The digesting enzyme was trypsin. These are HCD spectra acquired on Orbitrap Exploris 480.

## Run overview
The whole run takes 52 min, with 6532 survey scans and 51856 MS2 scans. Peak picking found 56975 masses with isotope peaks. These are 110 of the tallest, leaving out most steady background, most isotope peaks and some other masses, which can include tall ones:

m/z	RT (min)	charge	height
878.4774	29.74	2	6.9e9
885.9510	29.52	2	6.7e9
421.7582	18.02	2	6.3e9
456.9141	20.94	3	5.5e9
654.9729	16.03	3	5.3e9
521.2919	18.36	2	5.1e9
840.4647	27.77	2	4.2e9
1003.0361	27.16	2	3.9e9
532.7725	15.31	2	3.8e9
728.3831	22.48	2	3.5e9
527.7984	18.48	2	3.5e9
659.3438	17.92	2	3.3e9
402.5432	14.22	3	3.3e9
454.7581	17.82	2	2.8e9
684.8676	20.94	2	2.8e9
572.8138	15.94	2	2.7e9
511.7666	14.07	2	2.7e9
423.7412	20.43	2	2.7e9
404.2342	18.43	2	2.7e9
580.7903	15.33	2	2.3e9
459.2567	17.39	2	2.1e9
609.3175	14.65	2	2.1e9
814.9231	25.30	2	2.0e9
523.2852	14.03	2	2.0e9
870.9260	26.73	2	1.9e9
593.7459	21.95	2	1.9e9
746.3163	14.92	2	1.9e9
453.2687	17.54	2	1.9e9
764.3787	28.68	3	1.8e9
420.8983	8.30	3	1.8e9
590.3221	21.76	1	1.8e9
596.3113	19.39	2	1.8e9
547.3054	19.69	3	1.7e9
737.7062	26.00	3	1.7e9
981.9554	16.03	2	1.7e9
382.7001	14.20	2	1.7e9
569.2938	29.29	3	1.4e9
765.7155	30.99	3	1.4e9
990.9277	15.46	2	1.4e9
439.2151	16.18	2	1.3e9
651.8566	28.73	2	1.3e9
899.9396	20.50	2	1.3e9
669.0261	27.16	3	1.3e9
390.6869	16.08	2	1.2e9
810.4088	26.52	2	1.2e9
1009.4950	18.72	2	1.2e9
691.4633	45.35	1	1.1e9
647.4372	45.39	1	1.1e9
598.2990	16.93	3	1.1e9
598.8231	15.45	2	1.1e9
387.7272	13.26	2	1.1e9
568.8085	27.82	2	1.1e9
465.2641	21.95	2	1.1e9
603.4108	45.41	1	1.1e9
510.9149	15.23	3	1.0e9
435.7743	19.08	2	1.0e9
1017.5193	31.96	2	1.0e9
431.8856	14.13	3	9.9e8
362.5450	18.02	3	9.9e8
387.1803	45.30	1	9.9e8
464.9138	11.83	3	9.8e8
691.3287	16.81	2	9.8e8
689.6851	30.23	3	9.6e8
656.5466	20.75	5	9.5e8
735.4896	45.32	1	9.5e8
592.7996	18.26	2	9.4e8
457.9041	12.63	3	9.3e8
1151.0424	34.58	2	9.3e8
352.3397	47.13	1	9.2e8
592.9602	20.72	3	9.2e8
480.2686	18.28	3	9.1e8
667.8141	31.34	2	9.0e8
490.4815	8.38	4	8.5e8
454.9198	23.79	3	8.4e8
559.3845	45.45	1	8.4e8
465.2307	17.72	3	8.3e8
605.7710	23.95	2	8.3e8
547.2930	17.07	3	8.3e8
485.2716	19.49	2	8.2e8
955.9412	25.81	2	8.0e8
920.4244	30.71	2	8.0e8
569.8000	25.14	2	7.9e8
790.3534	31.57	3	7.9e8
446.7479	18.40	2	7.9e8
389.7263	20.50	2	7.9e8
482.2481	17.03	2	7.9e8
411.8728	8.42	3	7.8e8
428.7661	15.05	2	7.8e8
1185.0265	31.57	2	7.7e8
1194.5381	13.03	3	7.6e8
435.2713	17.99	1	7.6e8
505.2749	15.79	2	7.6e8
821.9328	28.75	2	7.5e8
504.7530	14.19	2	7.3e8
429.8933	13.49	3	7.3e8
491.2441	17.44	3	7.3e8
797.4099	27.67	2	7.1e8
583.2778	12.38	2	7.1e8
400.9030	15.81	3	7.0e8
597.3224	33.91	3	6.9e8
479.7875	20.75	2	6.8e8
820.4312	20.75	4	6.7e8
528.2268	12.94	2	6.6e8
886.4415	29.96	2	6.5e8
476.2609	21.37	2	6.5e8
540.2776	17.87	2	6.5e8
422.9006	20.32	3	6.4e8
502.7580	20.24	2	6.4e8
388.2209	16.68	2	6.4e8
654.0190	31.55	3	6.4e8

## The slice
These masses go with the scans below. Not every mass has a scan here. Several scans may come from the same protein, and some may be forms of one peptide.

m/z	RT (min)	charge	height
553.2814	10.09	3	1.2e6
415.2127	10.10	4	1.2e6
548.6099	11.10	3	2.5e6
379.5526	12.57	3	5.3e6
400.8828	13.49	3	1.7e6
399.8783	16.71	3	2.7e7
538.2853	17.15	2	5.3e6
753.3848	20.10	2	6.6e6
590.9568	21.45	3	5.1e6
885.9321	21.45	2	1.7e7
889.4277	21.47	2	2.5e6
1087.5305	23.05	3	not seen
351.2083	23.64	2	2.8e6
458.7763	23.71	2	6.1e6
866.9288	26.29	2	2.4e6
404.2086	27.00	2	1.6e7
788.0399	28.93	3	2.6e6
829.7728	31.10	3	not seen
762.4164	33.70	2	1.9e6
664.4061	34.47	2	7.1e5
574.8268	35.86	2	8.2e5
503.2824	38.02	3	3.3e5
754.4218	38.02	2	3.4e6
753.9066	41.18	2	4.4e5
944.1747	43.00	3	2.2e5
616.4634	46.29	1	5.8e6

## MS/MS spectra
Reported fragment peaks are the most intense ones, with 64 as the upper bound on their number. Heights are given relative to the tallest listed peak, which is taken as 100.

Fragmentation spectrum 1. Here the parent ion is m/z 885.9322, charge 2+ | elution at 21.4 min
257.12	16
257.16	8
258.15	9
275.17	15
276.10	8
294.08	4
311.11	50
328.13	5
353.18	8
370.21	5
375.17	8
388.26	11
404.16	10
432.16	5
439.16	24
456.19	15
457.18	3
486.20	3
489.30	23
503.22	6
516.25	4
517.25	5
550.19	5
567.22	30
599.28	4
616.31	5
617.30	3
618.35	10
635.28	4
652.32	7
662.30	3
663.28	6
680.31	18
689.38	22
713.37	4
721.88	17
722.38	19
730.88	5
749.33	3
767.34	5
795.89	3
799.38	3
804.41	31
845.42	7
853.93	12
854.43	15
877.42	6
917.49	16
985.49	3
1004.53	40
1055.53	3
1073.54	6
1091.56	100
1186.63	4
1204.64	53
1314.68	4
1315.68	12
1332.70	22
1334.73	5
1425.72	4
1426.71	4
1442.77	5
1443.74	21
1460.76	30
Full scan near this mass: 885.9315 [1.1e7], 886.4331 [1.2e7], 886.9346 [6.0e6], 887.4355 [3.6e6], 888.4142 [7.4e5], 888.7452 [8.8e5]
Annotation: y2+ = 275.17; y3+ = 388.26; y4+ = 489.30; y5+ = 618.35; y6+ = 689.38; y7+ = 804.41; y8+ = 917.49; y9+ = 1004.53; y10+ = 1091.56; y11+ = 1204.64; y12+ = 1332.70; y13+ = 1460.76; y13++ = 730.88; b2+ = 311.11; b3+ = 439.16; b4+ = 567.22; b5+ = 680.31; b6+ = 767.34; y2-H2O+ = 257.16; y2-NH3+ = 258.15; y10-H2O+ = 1073.54; y11-H2O+ = 1186.63; y12-H2O+ = 1314.68; y12-NH3+ = 1315.68; y13-NH3+ = 1443.74; y13-H2O++ = 721.88; y14-NH3++ = 795.89; b3-CH4SO+ = 375.17; b4-CH4SO+ = 503.22; b4-NH3+ = 550.19; b5-CH4SO+ = 616.31; b5-H2O+ = 662.30; b5-NH3+ = 663.28; b6-H2O+ = 749.33; a5+ = 652.32; p-CH4SO++ = 853.93; p-NH3++ = 877.42; QQ internal = 257.12; M[Oxidation]Q internal = 276.10; QQL internal = 370.21; M[Oxidation]QQ internal = 404.16; M[Oxidation]QQL internal = 517.25; y13-H2O++ 13C = 722.38; p-CH4SO++ 13C = 854.43
Matches:
  YM[Oxidation]QQLSSLDAETLQK (confidence 99%)

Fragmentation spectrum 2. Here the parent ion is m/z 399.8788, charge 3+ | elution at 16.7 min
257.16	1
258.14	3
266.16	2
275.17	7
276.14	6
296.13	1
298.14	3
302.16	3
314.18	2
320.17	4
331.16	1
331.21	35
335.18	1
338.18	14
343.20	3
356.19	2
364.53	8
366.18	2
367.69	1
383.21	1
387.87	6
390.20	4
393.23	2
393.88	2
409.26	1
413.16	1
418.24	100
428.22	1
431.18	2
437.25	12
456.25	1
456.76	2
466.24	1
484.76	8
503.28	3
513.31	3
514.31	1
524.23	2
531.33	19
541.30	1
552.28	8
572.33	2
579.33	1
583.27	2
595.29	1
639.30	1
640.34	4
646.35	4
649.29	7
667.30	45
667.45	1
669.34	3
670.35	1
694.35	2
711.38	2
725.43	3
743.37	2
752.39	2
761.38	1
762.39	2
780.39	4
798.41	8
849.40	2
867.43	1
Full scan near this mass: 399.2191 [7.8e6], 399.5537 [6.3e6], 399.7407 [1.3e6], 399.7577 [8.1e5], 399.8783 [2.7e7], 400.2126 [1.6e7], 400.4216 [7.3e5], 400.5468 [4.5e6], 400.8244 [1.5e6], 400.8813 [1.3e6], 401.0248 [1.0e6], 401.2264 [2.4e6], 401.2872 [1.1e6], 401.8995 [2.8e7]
Annotation: -
Matches: unidentified
Some peaks fit a peptide that may have been co-isolated: NIGISAHIDAGK, charge 3, m/z 399.22; its peaks: y3+ = 275.17; y4+ = 390.20; y5+ = 503.28; y6+ = 640.34; y7+ = 711.38; y8+ = 798.41

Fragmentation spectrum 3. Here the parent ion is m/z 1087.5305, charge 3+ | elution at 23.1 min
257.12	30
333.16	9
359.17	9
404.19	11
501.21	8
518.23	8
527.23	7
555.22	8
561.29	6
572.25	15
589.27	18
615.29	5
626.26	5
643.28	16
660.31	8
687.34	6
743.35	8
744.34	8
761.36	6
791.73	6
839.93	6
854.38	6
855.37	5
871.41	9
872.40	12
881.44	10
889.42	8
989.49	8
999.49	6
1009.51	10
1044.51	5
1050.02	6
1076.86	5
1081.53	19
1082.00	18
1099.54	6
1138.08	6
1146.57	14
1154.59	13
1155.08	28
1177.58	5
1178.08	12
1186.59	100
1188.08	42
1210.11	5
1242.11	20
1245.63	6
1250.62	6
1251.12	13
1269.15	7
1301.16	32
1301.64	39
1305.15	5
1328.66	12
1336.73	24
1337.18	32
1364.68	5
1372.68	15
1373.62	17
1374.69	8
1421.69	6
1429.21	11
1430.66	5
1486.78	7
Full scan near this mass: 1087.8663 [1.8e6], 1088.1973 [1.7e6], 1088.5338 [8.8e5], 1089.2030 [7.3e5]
Annotation: y8+ = 881.44; y9+ = 1009.51; y10+ = 1146.57; y11+ = 1245.63; y12++ = 687.34; y13+ = 1486.78; y20++ = 1081.53; y21++ = 1138.08; y22++ = 1186.59; y23++ = 1250.62; y24++ = 1301.16; y27++ = 1429.21; b3+ = 257.12; b4+ = 404.19; b5+ = 518.23; b6+ = 589.27; b7+ = 660.31; b8+ = 761.36; b9+ = 889.42; b11+ = 1099.54; y19-NH3++ = 1044.51; y22-CH4SO++ = 1154.59; y22-H2O++ = 1177.58; y22-NH3++ = 1178.08; y23-NH3++ = 1242.11; y24-CH4SO++ = 1269.15; b5-NH3+ = 501.21; b6-NH3+ = 572.25; b7-NH3+ = 643.28; b8-H2O+ = 743.35; b8-NH3+ = 744.34; b9-H2O+ = 871.41; b9-NH3+ = 872.40; NAF internal = 333.16; y22-CH4SO++ 13C = 1155.08; y23++ 13C = 1251.12
Matches:
  ANAFNAATQPLGQM[Oxidation]ANSAIQVHQGYSQAEVK (confidence 99%)

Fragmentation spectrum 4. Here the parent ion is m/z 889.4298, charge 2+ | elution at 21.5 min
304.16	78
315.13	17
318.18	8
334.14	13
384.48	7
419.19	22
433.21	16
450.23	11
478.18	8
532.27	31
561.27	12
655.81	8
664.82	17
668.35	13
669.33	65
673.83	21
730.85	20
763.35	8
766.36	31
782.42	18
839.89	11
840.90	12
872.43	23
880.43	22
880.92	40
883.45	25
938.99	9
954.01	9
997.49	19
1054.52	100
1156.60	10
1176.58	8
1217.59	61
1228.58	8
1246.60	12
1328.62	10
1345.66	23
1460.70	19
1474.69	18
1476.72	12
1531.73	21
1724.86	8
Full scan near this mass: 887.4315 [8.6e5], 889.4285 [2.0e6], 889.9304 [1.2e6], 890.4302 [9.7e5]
Annotation: -
Matches: no peptide assigned

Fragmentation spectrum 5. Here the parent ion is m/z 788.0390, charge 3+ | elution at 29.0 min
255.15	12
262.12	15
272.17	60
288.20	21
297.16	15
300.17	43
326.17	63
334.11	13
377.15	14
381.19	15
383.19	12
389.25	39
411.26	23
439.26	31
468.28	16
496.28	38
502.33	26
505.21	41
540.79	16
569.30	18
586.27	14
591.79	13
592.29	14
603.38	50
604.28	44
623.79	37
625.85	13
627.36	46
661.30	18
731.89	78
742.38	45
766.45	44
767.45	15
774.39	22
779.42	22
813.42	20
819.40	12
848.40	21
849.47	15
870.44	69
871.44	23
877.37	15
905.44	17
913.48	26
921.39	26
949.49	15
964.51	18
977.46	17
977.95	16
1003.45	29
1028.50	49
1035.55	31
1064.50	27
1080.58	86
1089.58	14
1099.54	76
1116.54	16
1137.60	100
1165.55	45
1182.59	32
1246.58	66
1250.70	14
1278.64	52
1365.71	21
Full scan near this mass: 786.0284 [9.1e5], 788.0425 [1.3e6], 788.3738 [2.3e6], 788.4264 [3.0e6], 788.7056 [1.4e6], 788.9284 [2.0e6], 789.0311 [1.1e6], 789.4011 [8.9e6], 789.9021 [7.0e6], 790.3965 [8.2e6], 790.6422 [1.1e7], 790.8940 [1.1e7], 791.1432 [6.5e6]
Annotation: y2+ = 288.20; y3+ = 389.25; y4+ = 502.33; y5+ = 603.38; y6+ = 766.45; y10+ = 1246.58; y10++ = 623.79; b3+ = 377.15; b4+ = 505.21; b5+ = 604.28; b6+ = 661.30; b7+ = 774.39; b10+ = 1003.45; b11+ = 1116.54; b5-H2O+ = 586.27
Matches:
  M[Oxidation]TQQVGLGDGIMADM[Dioxidation]YTLTIR (confidence 55%)
  M[Oxidation]TQQVGLGDGIM[Dioxidation]ADMYTLTIR (confidence 30%)

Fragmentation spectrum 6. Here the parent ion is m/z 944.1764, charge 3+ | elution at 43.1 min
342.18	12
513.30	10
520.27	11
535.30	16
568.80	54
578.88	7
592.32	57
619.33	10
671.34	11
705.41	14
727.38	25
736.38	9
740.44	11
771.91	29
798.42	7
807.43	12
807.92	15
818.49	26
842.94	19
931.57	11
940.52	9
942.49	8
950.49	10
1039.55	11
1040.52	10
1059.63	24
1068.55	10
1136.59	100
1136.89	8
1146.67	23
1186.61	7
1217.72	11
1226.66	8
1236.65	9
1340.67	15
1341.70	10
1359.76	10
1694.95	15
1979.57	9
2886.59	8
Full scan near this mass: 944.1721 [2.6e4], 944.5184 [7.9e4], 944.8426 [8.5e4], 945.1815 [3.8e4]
Annotation: y4+ = 535.30; y5+ = 592.32; y6+ = 705.41; y7+ = 818.49; y8+ = 931.57; y10+ = 1059.63; y11+ = 1146.67; y12+ = 1217.72; y14+ = 1359.76; b6+ = 513.30; b9+ = 740.44; b13+ = 1186.61; b15-H2O+ = 1340.67
Matches:
  IVGSGVGGITETDATLAAASGAIILGFNVR (confidence 90%)

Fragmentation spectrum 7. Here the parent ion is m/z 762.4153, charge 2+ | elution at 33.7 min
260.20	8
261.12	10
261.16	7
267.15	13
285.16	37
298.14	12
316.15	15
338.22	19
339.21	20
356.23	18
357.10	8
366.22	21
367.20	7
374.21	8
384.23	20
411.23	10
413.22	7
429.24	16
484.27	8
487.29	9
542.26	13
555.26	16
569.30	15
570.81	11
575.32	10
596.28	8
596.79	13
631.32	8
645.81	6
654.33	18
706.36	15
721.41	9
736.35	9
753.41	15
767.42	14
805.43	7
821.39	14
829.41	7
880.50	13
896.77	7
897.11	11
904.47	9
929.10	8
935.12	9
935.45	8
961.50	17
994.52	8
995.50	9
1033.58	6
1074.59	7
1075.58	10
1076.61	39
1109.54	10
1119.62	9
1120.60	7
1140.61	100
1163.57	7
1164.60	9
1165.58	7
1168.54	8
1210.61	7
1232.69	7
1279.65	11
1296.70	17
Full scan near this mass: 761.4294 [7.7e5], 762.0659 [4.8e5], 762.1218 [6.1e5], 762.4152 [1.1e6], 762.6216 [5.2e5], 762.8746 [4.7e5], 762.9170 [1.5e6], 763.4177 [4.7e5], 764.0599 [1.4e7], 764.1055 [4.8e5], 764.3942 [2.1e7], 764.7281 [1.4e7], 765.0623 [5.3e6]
Annotation: y2+ = 261.16; y4+ = 555.26; y5+ = 654.33; y6+ = 767.42; y7+ = 880.50; y9+ = 1140.61; y9++ = 570.81; y11+ = 1296.70; b3+ = 285.16; b4+ = 384.23; b3-H2O+ = 267.15; b4-H2O+ = 366.22; b4-NH3+ = 367.20; a4+ = 356.23; p-H2O++ = 753.41; PYI internal = 374.21; PYII internal = 487.29
Matches:
  QVGVPYIIVFM[Oxidation]NK (confidence 99%)

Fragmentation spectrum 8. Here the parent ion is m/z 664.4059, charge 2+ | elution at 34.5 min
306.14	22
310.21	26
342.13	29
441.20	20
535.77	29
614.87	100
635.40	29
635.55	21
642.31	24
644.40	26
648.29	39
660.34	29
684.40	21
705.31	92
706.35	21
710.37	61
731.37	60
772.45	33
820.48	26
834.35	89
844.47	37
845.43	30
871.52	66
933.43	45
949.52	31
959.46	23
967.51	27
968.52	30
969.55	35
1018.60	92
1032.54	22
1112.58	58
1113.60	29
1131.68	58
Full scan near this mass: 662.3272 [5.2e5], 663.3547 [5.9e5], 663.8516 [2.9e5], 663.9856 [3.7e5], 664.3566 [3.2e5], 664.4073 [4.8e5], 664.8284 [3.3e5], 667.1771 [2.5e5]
Annotation: y6+ = 644.40; y7+ = 772.45; y8+ = 871.52; y9+ = 1018.60; y10+ = 1131.68; y11++ = 614.87; b3+ = 310.21; b6+ = 684.40; b9+ = 969.55
Matches:
  VPLFVQVGEVIK (confidence 99%)

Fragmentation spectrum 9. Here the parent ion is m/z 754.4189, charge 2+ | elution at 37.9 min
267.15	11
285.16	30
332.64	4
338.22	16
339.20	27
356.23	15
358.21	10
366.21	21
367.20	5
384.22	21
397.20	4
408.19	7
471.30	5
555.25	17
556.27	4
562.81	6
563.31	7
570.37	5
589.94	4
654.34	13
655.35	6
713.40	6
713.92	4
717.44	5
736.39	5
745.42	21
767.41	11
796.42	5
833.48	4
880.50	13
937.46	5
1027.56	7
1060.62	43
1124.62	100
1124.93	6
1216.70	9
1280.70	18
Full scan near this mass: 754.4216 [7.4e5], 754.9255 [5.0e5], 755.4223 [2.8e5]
Against scan 7, this peptide measures about 15.99 Da lighter. The peaks in common include scan 7's b3+ and b4+. Moved by the same mass, divided by the ion's charge: scan 7's y9+ to 1124.62, y9++ to 562.81, y11+ to 1280.70.
Annotation: y8+ = 1027.56; y9+ = 1124.62; y9++ = 562.81; y11+ = 1280.70; b3+ = 285.16; b4+ = 384.22; b3-H2O+ = 267.15; b4-H2O+ = 366.21; a4+ = 356.23; p-H2O++ = 745.42; y9++ 13C = 563.31
Matches:
  QVGVPYIIVFMNK (confidence 90%)

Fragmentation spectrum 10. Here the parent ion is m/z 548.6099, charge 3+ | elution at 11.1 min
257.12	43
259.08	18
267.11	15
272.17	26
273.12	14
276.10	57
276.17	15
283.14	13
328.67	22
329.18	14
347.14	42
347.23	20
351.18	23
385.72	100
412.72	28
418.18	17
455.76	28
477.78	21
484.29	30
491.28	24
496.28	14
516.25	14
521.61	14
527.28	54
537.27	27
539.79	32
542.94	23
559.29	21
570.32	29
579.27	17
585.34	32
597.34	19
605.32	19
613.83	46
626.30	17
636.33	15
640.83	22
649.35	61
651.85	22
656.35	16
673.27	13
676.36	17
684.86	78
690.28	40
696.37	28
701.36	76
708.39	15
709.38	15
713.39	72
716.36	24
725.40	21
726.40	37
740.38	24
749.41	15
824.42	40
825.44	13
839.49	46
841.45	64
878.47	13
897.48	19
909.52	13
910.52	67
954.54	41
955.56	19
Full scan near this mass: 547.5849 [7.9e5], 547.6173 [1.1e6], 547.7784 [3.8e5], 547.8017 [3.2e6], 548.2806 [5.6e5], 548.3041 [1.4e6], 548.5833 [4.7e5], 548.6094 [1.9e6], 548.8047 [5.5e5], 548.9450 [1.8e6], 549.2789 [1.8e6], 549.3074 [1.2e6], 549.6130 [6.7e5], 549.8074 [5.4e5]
Annotation: y3+ = 347.23; y4+ = 484.29; y5+ = 585.34; y6+ = 713.39; y7+ = 841.45; y8+ = 954.54; y8++ = 477.78; y10++ = 570.32; y11++ = 613.83; y12++ = 649.35; y13++ = 684.86; b2+ = 276.10; b3+ = 347.14; b4+ = 418.18; b7+ = 690.28; y6-NH3+ = 696.37; y7-NH3+ = 824.42; y7-NH3++ = 412.72; y11-NH3++ = 605.32; y12-NH3++ = 640.83; y13-NH3++ = 676.36; y14-NH3++ = 740.38; b2-NH3+ = 259.08; b3-CH4SO+ = 283.14; b7-NH3+ = 673.27; p-CH4SO+++ = 527.28; p-NH3+++ = 542.94; SGQ internal = 273.12
Matches:
  M[Oxidation]QAASGQLQQTHLSK (confidence 99%)
Probable co-eluting peptide: NAAIQHIEAK, charge 2, m/z 547.80; its peaks: b3+ = 257.12; y5+ = 597.34; y6+ = 725.40; y8+ = 909.52

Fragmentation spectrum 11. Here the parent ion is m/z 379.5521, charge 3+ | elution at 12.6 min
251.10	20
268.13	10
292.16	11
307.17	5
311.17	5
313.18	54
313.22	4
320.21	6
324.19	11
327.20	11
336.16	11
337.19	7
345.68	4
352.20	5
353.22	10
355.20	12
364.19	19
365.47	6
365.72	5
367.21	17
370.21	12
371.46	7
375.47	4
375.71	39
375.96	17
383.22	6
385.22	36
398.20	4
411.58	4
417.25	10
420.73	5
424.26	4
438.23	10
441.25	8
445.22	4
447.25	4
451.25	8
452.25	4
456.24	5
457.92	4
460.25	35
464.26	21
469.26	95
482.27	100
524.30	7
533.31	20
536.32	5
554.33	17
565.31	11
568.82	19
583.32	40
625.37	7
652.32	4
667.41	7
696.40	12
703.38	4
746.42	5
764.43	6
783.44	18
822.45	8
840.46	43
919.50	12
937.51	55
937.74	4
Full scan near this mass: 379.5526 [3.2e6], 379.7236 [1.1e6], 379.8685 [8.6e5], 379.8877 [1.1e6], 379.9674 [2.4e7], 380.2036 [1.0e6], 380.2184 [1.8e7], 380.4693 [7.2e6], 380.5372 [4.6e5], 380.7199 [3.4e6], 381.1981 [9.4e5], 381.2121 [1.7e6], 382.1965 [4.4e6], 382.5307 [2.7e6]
Annotation: y5+ = 583.32; y5++ = 292.16; y6+ = 696.40; b4+ = 441.25; b5+ = 554.33; y5-H2O+ = 565.31; b5-H2O+ = 536.32; p++ = 568.82
Matches:
  QLAQLPVDPR (confidence 60%)

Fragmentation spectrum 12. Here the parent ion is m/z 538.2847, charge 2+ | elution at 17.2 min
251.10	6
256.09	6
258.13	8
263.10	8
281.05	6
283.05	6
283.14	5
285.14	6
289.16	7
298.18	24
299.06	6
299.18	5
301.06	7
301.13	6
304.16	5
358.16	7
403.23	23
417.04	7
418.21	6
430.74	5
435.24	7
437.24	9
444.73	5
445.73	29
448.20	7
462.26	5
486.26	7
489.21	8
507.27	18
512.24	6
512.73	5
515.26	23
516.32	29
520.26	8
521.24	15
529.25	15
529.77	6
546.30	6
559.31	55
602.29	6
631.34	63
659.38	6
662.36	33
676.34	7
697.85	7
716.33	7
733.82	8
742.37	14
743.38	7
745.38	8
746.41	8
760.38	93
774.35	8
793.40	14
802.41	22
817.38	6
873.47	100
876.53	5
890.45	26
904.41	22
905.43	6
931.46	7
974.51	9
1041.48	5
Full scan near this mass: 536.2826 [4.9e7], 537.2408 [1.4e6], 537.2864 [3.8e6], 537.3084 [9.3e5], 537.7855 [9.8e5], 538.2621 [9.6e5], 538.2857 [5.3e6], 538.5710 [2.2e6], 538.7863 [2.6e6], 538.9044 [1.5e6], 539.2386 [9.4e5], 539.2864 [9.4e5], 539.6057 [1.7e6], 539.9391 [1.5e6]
Annotation: y4+ = 403.23; y5+ = 516.32; y6+ = 631.34; y7+ = 760.38; y8+ = 873.47; y8++ = 437.24; y9+ = 974.51; y7-H2O+ = 742.37; b3-H2O+ = 298.18; p-NH3++ = 529.77; LED internal = 358.16
Matches:
  TTLEDLGQAK (confidence 99%)
Probable co-eluting peptide: FDYFHSTNSPENR, charge 3, m/z 538.57; its peaks: b2+ = 263.10; y2+ = 289.16; y3+ = 418.21; y4+ = 515.26; y5+ = 602.29; y7+ = 817.38; y8+ = 904.41

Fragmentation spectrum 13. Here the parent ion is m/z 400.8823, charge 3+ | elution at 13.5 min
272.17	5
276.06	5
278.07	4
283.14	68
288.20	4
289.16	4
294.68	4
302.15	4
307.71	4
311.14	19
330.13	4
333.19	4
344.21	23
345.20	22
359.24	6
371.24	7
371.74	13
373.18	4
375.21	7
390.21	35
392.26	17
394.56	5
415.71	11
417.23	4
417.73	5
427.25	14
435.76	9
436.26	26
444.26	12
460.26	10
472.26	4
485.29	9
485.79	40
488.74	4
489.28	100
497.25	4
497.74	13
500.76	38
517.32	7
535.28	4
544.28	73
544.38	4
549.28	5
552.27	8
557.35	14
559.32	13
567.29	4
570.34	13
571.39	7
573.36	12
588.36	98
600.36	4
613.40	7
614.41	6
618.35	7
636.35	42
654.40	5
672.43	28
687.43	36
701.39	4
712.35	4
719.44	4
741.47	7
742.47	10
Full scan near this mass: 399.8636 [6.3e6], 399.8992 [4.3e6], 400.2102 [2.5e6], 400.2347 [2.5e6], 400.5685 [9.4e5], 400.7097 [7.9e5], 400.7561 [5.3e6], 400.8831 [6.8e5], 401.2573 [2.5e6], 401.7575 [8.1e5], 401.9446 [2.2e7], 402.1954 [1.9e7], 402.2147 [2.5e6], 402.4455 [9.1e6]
Annotation: -
Matches: unidentified

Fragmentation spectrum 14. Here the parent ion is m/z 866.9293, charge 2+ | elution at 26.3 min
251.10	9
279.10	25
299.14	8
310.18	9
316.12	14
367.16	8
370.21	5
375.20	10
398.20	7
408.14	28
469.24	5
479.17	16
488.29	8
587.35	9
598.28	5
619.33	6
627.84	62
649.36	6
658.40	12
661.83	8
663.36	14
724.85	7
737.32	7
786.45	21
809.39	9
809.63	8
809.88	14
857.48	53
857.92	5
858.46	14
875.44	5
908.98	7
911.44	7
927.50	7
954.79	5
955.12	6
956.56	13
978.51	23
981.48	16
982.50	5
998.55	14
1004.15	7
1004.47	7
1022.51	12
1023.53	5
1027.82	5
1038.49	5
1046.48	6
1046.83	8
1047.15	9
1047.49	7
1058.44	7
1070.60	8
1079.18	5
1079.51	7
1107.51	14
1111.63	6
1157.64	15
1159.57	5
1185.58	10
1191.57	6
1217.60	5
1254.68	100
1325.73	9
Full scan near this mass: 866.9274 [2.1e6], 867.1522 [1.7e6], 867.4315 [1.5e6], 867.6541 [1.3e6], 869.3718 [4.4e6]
Annotation: y3+ = 375.20; y4+ = 488.29; y5+ = 587.35; y6+ = 658.40; y7+ = 786.45; y8+ = 857.48; b2+ = 279.10; b10-NH3+ = 1058.44; a2+ = 251.10; p-H2O++ = 857.92; PSN internal = 299.14; AQAV internal = 370.21
Matches:
  YDDAPSNIAQAVIEAR (confidence 90%)

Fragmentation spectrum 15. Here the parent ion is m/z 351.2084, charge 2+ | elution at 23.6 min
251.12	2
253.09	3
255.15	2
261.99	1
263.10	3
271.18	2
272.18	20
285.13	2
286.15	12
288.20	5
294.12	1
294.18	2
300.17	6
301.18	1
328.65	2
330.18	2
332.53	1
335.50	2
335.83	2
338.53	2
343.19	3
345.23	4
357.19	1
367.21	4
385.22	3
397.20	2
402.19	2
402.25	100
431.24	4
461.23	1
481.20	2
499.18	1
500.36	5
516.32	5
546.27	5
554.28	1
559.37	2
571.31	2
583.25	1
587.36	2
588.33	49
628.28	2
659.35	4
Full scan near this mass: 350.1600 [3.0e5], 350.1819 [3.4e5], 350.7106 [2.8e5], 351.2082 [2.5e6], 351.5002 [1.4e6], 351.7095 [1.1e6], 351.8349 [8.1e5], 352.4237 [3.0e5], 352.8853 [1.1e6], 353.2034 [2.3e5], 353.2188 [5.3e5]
Annotation: -
Matches: none found

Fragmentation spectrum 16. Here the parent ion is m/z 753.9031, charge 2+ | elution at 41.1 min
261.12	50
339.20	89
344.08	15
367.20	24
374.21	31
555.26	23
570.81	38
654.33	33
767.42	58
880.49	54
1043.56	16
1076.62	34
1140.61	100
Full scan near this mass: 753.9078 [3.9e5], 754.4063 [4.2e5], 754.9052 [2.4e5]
Against scan 7, the neutral mass is about 17.02 Da lighter. The peaks in common include scan 7's y4+, y5+, y6+, y7+, y9+ and y9++. Moved by the same mass: that scan's b4+ to 367.20.
Annotation: y4+ = 555.26; y5+ = 654.33; y6+ = 767.42; y7+ = 880.49; y8+ = 1043.56; y9+ = 1140.61; y9++ = 570.81; b4+ = 367.20; y9-CH4SO+ = 1076.62; a4+ = 339.20; PY internal = 261.12; PYI internal = 374.21
Matches:
  [Gln->pyro-Glu]-QVGVPYIIVFM[Oxidation]NK (confidence 99%)

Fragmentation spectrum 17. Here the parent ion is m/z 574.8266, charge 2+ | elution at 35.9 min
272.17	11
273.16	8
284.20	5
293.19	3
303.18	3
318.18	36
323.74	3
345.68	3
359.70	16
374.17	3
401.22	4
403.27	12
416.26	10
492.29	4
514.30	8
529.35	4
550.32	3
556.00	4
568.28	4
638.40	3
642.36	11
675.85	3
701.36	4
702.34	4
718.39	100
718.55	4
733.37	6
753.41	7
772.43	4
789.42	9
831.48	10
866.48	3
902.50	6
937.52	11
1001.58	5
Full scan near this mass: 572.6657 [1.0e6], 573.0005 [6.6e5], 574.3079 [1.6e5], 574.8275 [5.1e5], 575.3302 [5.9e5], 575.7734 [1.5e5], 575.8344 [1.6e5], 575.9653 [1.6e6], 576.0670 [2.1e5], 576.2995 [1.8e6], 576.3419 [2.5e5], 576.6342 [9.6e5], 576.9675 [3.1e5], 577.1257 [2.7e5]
Annotation: y4+ = 492.29; y6+ = 718.39; y6++ = 359.70; y7+ = 831.48; y9+ = 1001.58; b3+ = 318.18; y6-NH3+ = 701.36; GLI internal = 284.20; PEF internal = 374.17
Matches:
  FGLIPEFIGR (confidence 75%)

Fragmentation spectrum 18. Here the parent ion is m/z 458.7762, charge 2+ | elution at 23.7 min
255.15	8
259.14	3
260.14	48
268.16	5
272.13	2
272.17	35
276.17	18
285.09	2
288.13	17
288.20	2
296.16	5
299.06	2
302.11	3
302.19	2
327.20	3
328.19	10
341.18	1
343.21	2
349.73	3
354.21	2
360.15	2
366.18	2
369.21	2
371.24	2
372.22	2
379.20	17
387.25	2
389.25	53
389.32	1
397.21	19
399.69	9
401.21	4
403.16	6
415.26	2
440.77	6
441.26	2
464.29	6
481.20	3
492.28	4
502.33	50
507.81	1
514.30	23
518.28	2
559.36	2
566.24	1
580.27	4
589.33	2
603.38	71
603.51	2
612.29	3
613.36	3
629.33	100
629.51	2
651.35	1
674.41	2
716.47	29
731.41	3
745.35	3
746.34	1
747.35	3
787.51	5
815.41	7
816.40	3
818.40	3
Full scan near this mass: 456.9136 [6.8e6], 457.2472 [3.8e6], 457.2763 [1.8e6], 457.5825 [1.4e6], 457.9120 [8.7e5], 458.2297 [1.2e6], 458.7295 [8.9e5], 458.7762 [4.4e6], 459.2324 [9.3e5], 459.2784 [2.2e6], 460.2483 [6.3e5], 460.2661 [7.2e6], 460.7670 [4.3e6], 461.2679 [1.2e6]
Annotation: y2+ = 288.20; y3+ = 389.25; y4+ = 502.33; y5+ = 603.38; y5++ = 302.19; y6+ = 716.47; y7+ = 787.51; y3-H2O+ = 371.24; y3-NH3+ = 372.22; y6-H2O++ = 349.73; b3-H2O+ = 296.16; b4-H2O+ = 397.21
Matches:
  EAITLTIR (confidence 55%)
  EAITTLIR (confidence 20%)

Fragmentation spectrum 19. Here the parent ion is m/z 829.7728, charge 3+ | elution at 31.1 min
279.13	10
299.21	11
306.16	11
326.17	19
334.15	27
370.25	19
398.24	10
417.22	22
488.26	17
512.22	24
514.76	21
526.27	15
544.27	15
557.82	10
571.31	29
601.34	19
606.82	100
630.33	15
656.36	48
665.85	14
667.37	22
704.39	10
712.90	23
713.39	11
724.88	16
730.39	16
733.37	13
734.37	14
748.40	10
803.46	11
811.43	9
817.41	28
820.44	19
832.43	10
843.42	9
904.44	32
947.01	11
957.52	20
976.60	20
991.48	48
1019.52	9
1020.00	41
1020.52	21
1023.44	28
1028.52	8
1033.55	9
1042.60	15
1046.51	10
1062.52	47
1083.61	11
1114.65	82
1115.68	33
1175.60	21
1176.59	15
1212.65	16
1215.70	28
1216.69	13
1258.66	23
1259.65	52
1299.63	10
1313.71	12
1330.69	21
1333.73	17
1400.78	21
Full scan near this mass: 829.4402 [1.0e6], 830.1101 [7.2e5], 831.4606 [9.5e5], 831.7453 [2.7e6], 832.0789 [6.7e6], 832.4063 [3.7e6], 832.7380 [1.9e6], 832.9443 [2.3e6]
Annotation: y3+ = 417.22; y4+ = 488.26; y5+ = 601.34; y6+ = 730.39; y7+ = 817.41; y8+ = 904.44; y9+ = 991.48; y10+ = 1062.52; y11+ = 1175.60; b9+ = 1028.52; b9++ = 514.76; b10++ = 571.31; b11+ = 1212.65; b11++ = 606.82; b12++ = 656.36; b13++ = 712.90; b13-NH3++ = 704.39
Matches:
  M[Oxidation]LAENRTPVLAVLASSSEIANQR via the M+1 peak (confidence 98%)

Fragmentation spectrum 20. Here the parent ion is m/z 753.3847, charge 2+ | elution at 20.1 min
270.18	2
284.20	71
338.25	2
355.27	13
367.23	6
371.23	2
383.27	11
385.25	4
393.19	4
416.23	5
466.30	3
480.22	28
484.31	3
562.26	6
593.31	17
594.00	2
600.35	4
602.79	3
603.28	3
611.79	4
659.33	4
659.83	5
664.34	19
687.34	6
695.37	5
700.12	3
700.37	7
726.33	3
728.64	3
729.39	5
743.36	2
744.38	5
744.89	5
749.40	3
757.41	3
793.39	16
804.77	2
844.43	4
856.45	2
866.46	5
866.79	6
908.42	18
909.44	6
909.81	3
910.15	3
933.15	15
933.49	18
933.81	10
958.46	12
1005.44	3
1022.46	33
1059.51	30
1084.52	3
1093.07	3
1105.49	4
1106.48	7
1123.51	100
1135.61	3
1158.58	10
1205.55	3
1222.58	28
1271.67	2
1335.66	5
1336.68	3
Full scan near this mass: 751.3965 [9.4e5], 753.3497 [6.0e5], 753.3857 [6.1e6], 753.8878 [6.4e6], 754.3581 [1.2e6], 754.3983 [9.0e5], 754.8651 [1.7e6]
Annotation: y3+ = 393.19; y4+ = 480.22; y5+ = 593.31; y6+ = 664.34; y7+ = 793.39; y8+ = 908.42; y9+ = 1022.46; y10+ = 1123.51; y10++ = 562.26; y11+ = 1222.58; y11++ = 611.79; y12+ = 1335.66; b3+ = 284.20; b4+ = 383.27; b5+ = 484.31; y4-CH4SO+ = 416.23; y7-CH4SO+ = 729.39; y9-CH4SO+ = 958.46; y9-NH3+ = 1005.44; y10-CH4SO+ = 1059.51; y10-H2O+ = 1105.49; y10-NH3+ = 1106.48; y11-CH4SO+ = 1158.58; y11-NH3+ = 1205.55; y11-H2O++ = 602.79; y11-NH3++ = 603.28; y12-H2O++ = 659.33; y12-NH3++ = 659.83; b5-H2O+ = 466.30; b7-H2O+ = 695.37; a4+ = 355.27; p-H2O++ = 744.38; ALVT internal = 385.25; p-H2O++ 13C = 744.89
Matches:
  VALVTNDEAISM[Oxidation]AR (confidence 99%)

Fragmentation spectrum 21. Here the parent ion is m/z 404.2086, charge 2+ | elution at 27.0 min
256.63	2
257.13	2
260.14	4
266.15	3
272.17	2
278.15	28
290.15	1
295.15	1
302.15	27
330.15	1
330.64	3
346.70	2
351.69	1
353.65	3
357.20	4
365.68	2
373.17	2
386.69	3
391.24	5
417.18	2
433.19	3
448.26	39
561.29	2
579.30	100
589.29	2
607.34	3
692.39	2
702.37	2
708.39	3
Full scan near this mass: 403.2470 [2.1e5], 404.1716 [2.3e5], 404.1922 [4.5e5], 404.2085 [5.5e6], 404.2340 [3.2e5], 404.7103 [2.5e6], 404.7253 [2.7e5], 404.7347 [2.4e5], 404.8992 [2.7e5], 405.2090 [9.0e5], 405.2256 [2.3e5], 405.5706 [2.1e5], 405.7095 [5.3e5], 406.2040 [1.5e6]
Annotation: y2+ = 278.15; y3+ = 391.24; y6+ = 692.39; y6++ = 346.70; b4+ = 417.18; y2-H2O+ = 260.14
Matches:
  DFGPLMK (confidence 35%)

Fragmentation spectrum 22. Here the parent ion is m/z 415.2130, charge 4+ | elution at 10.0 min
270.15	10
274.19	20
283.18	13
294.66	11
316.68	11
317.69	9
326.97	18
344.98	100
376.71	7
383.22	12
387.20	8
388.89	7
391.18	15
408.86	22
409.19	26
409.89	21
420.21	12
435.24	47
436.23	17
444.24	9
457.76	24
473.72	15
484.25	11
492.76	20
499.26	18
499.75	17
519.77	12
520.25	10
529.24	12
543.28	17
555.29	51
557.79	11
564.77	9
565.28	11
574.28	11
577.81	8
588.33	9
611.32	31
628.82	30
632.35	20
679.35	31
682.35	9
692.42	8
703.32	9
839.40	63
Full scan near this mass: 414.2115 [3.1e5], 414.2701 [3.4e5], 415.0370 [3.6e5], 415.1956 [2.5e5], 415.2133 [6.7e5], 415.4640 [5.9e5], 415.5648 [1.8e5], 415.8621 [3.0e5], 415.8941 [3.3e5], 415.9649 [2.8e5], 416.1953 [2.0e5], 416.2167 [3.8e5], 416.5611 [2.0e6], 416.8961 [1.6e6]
Annotation: y4+ = 499.26; y7+ = 839.40; y7++ = 420.21; y8++ = 484.25; y9++ = 519.77; y10++ = 555.29; y11++ = 628.82; y12++ = 679.35
Matches:
  SGGVTFAAKPQDHSQK (confidence 90%)

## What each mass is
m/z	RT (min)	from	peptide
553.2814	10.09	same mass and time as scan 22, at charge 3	SGGVTFAAKPQDHSQK
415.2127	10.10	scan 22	SGGVTFAAKPQDHSQK
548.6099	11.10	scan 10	M[Oxidation]QAASGQLQQTHLSK
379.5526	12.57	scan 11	QLAQLPVDPR (uncertain)
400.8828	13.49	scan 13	unassigned
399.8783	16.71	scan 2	unassigned
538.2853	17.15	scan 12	TTLEDLGQAK
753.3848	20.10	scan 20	VALVTNDEAISM[Oxidation]AR
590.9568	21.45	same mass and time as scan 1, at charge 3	YM[Oxidation]QQLSSLDAETLQK
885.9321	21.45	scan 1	YM[Oxidation]QQLSSLDAETLQK
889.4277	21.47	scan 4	unassigned
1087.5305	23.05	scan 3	ANAFNAATQPLGQM[Oxidation]ANSAIQVHQGYSQAEVK
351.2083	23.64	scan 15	unassigned
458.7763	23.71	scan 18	EAITLTIR (uncertain)
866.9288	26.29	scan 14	YDDAPSNIAQAVIEAR
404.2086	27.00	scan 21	DFGPLMK (only a guess)
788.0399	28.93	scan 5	M[Oxidation]TQQVGLGDGIMADM[Dioxidation]YTLTIR (site uncertain)
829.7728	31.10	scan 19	M[Oxidation]LAENRTPVLAVLASSSEIANQR via the M+1 peak
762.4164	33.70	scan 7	QVGVPYIIVFM[Oxidation]NK
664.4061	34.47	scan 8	VPLFVQVGEVIK
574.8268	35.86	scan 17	FGLIPEFIGR (uncertain)
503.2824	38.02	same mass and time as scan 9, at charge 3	QVGVPYIIVFMNK
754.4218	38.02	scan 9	QVGVPYIIVFMNK
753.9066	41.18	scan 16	[Gln->pyro-Glu]-QVGVPYIIVFM[Oxidation]NK
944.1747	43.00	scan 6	IVGSGVGGITETDATLAAASGAIILGFNVR
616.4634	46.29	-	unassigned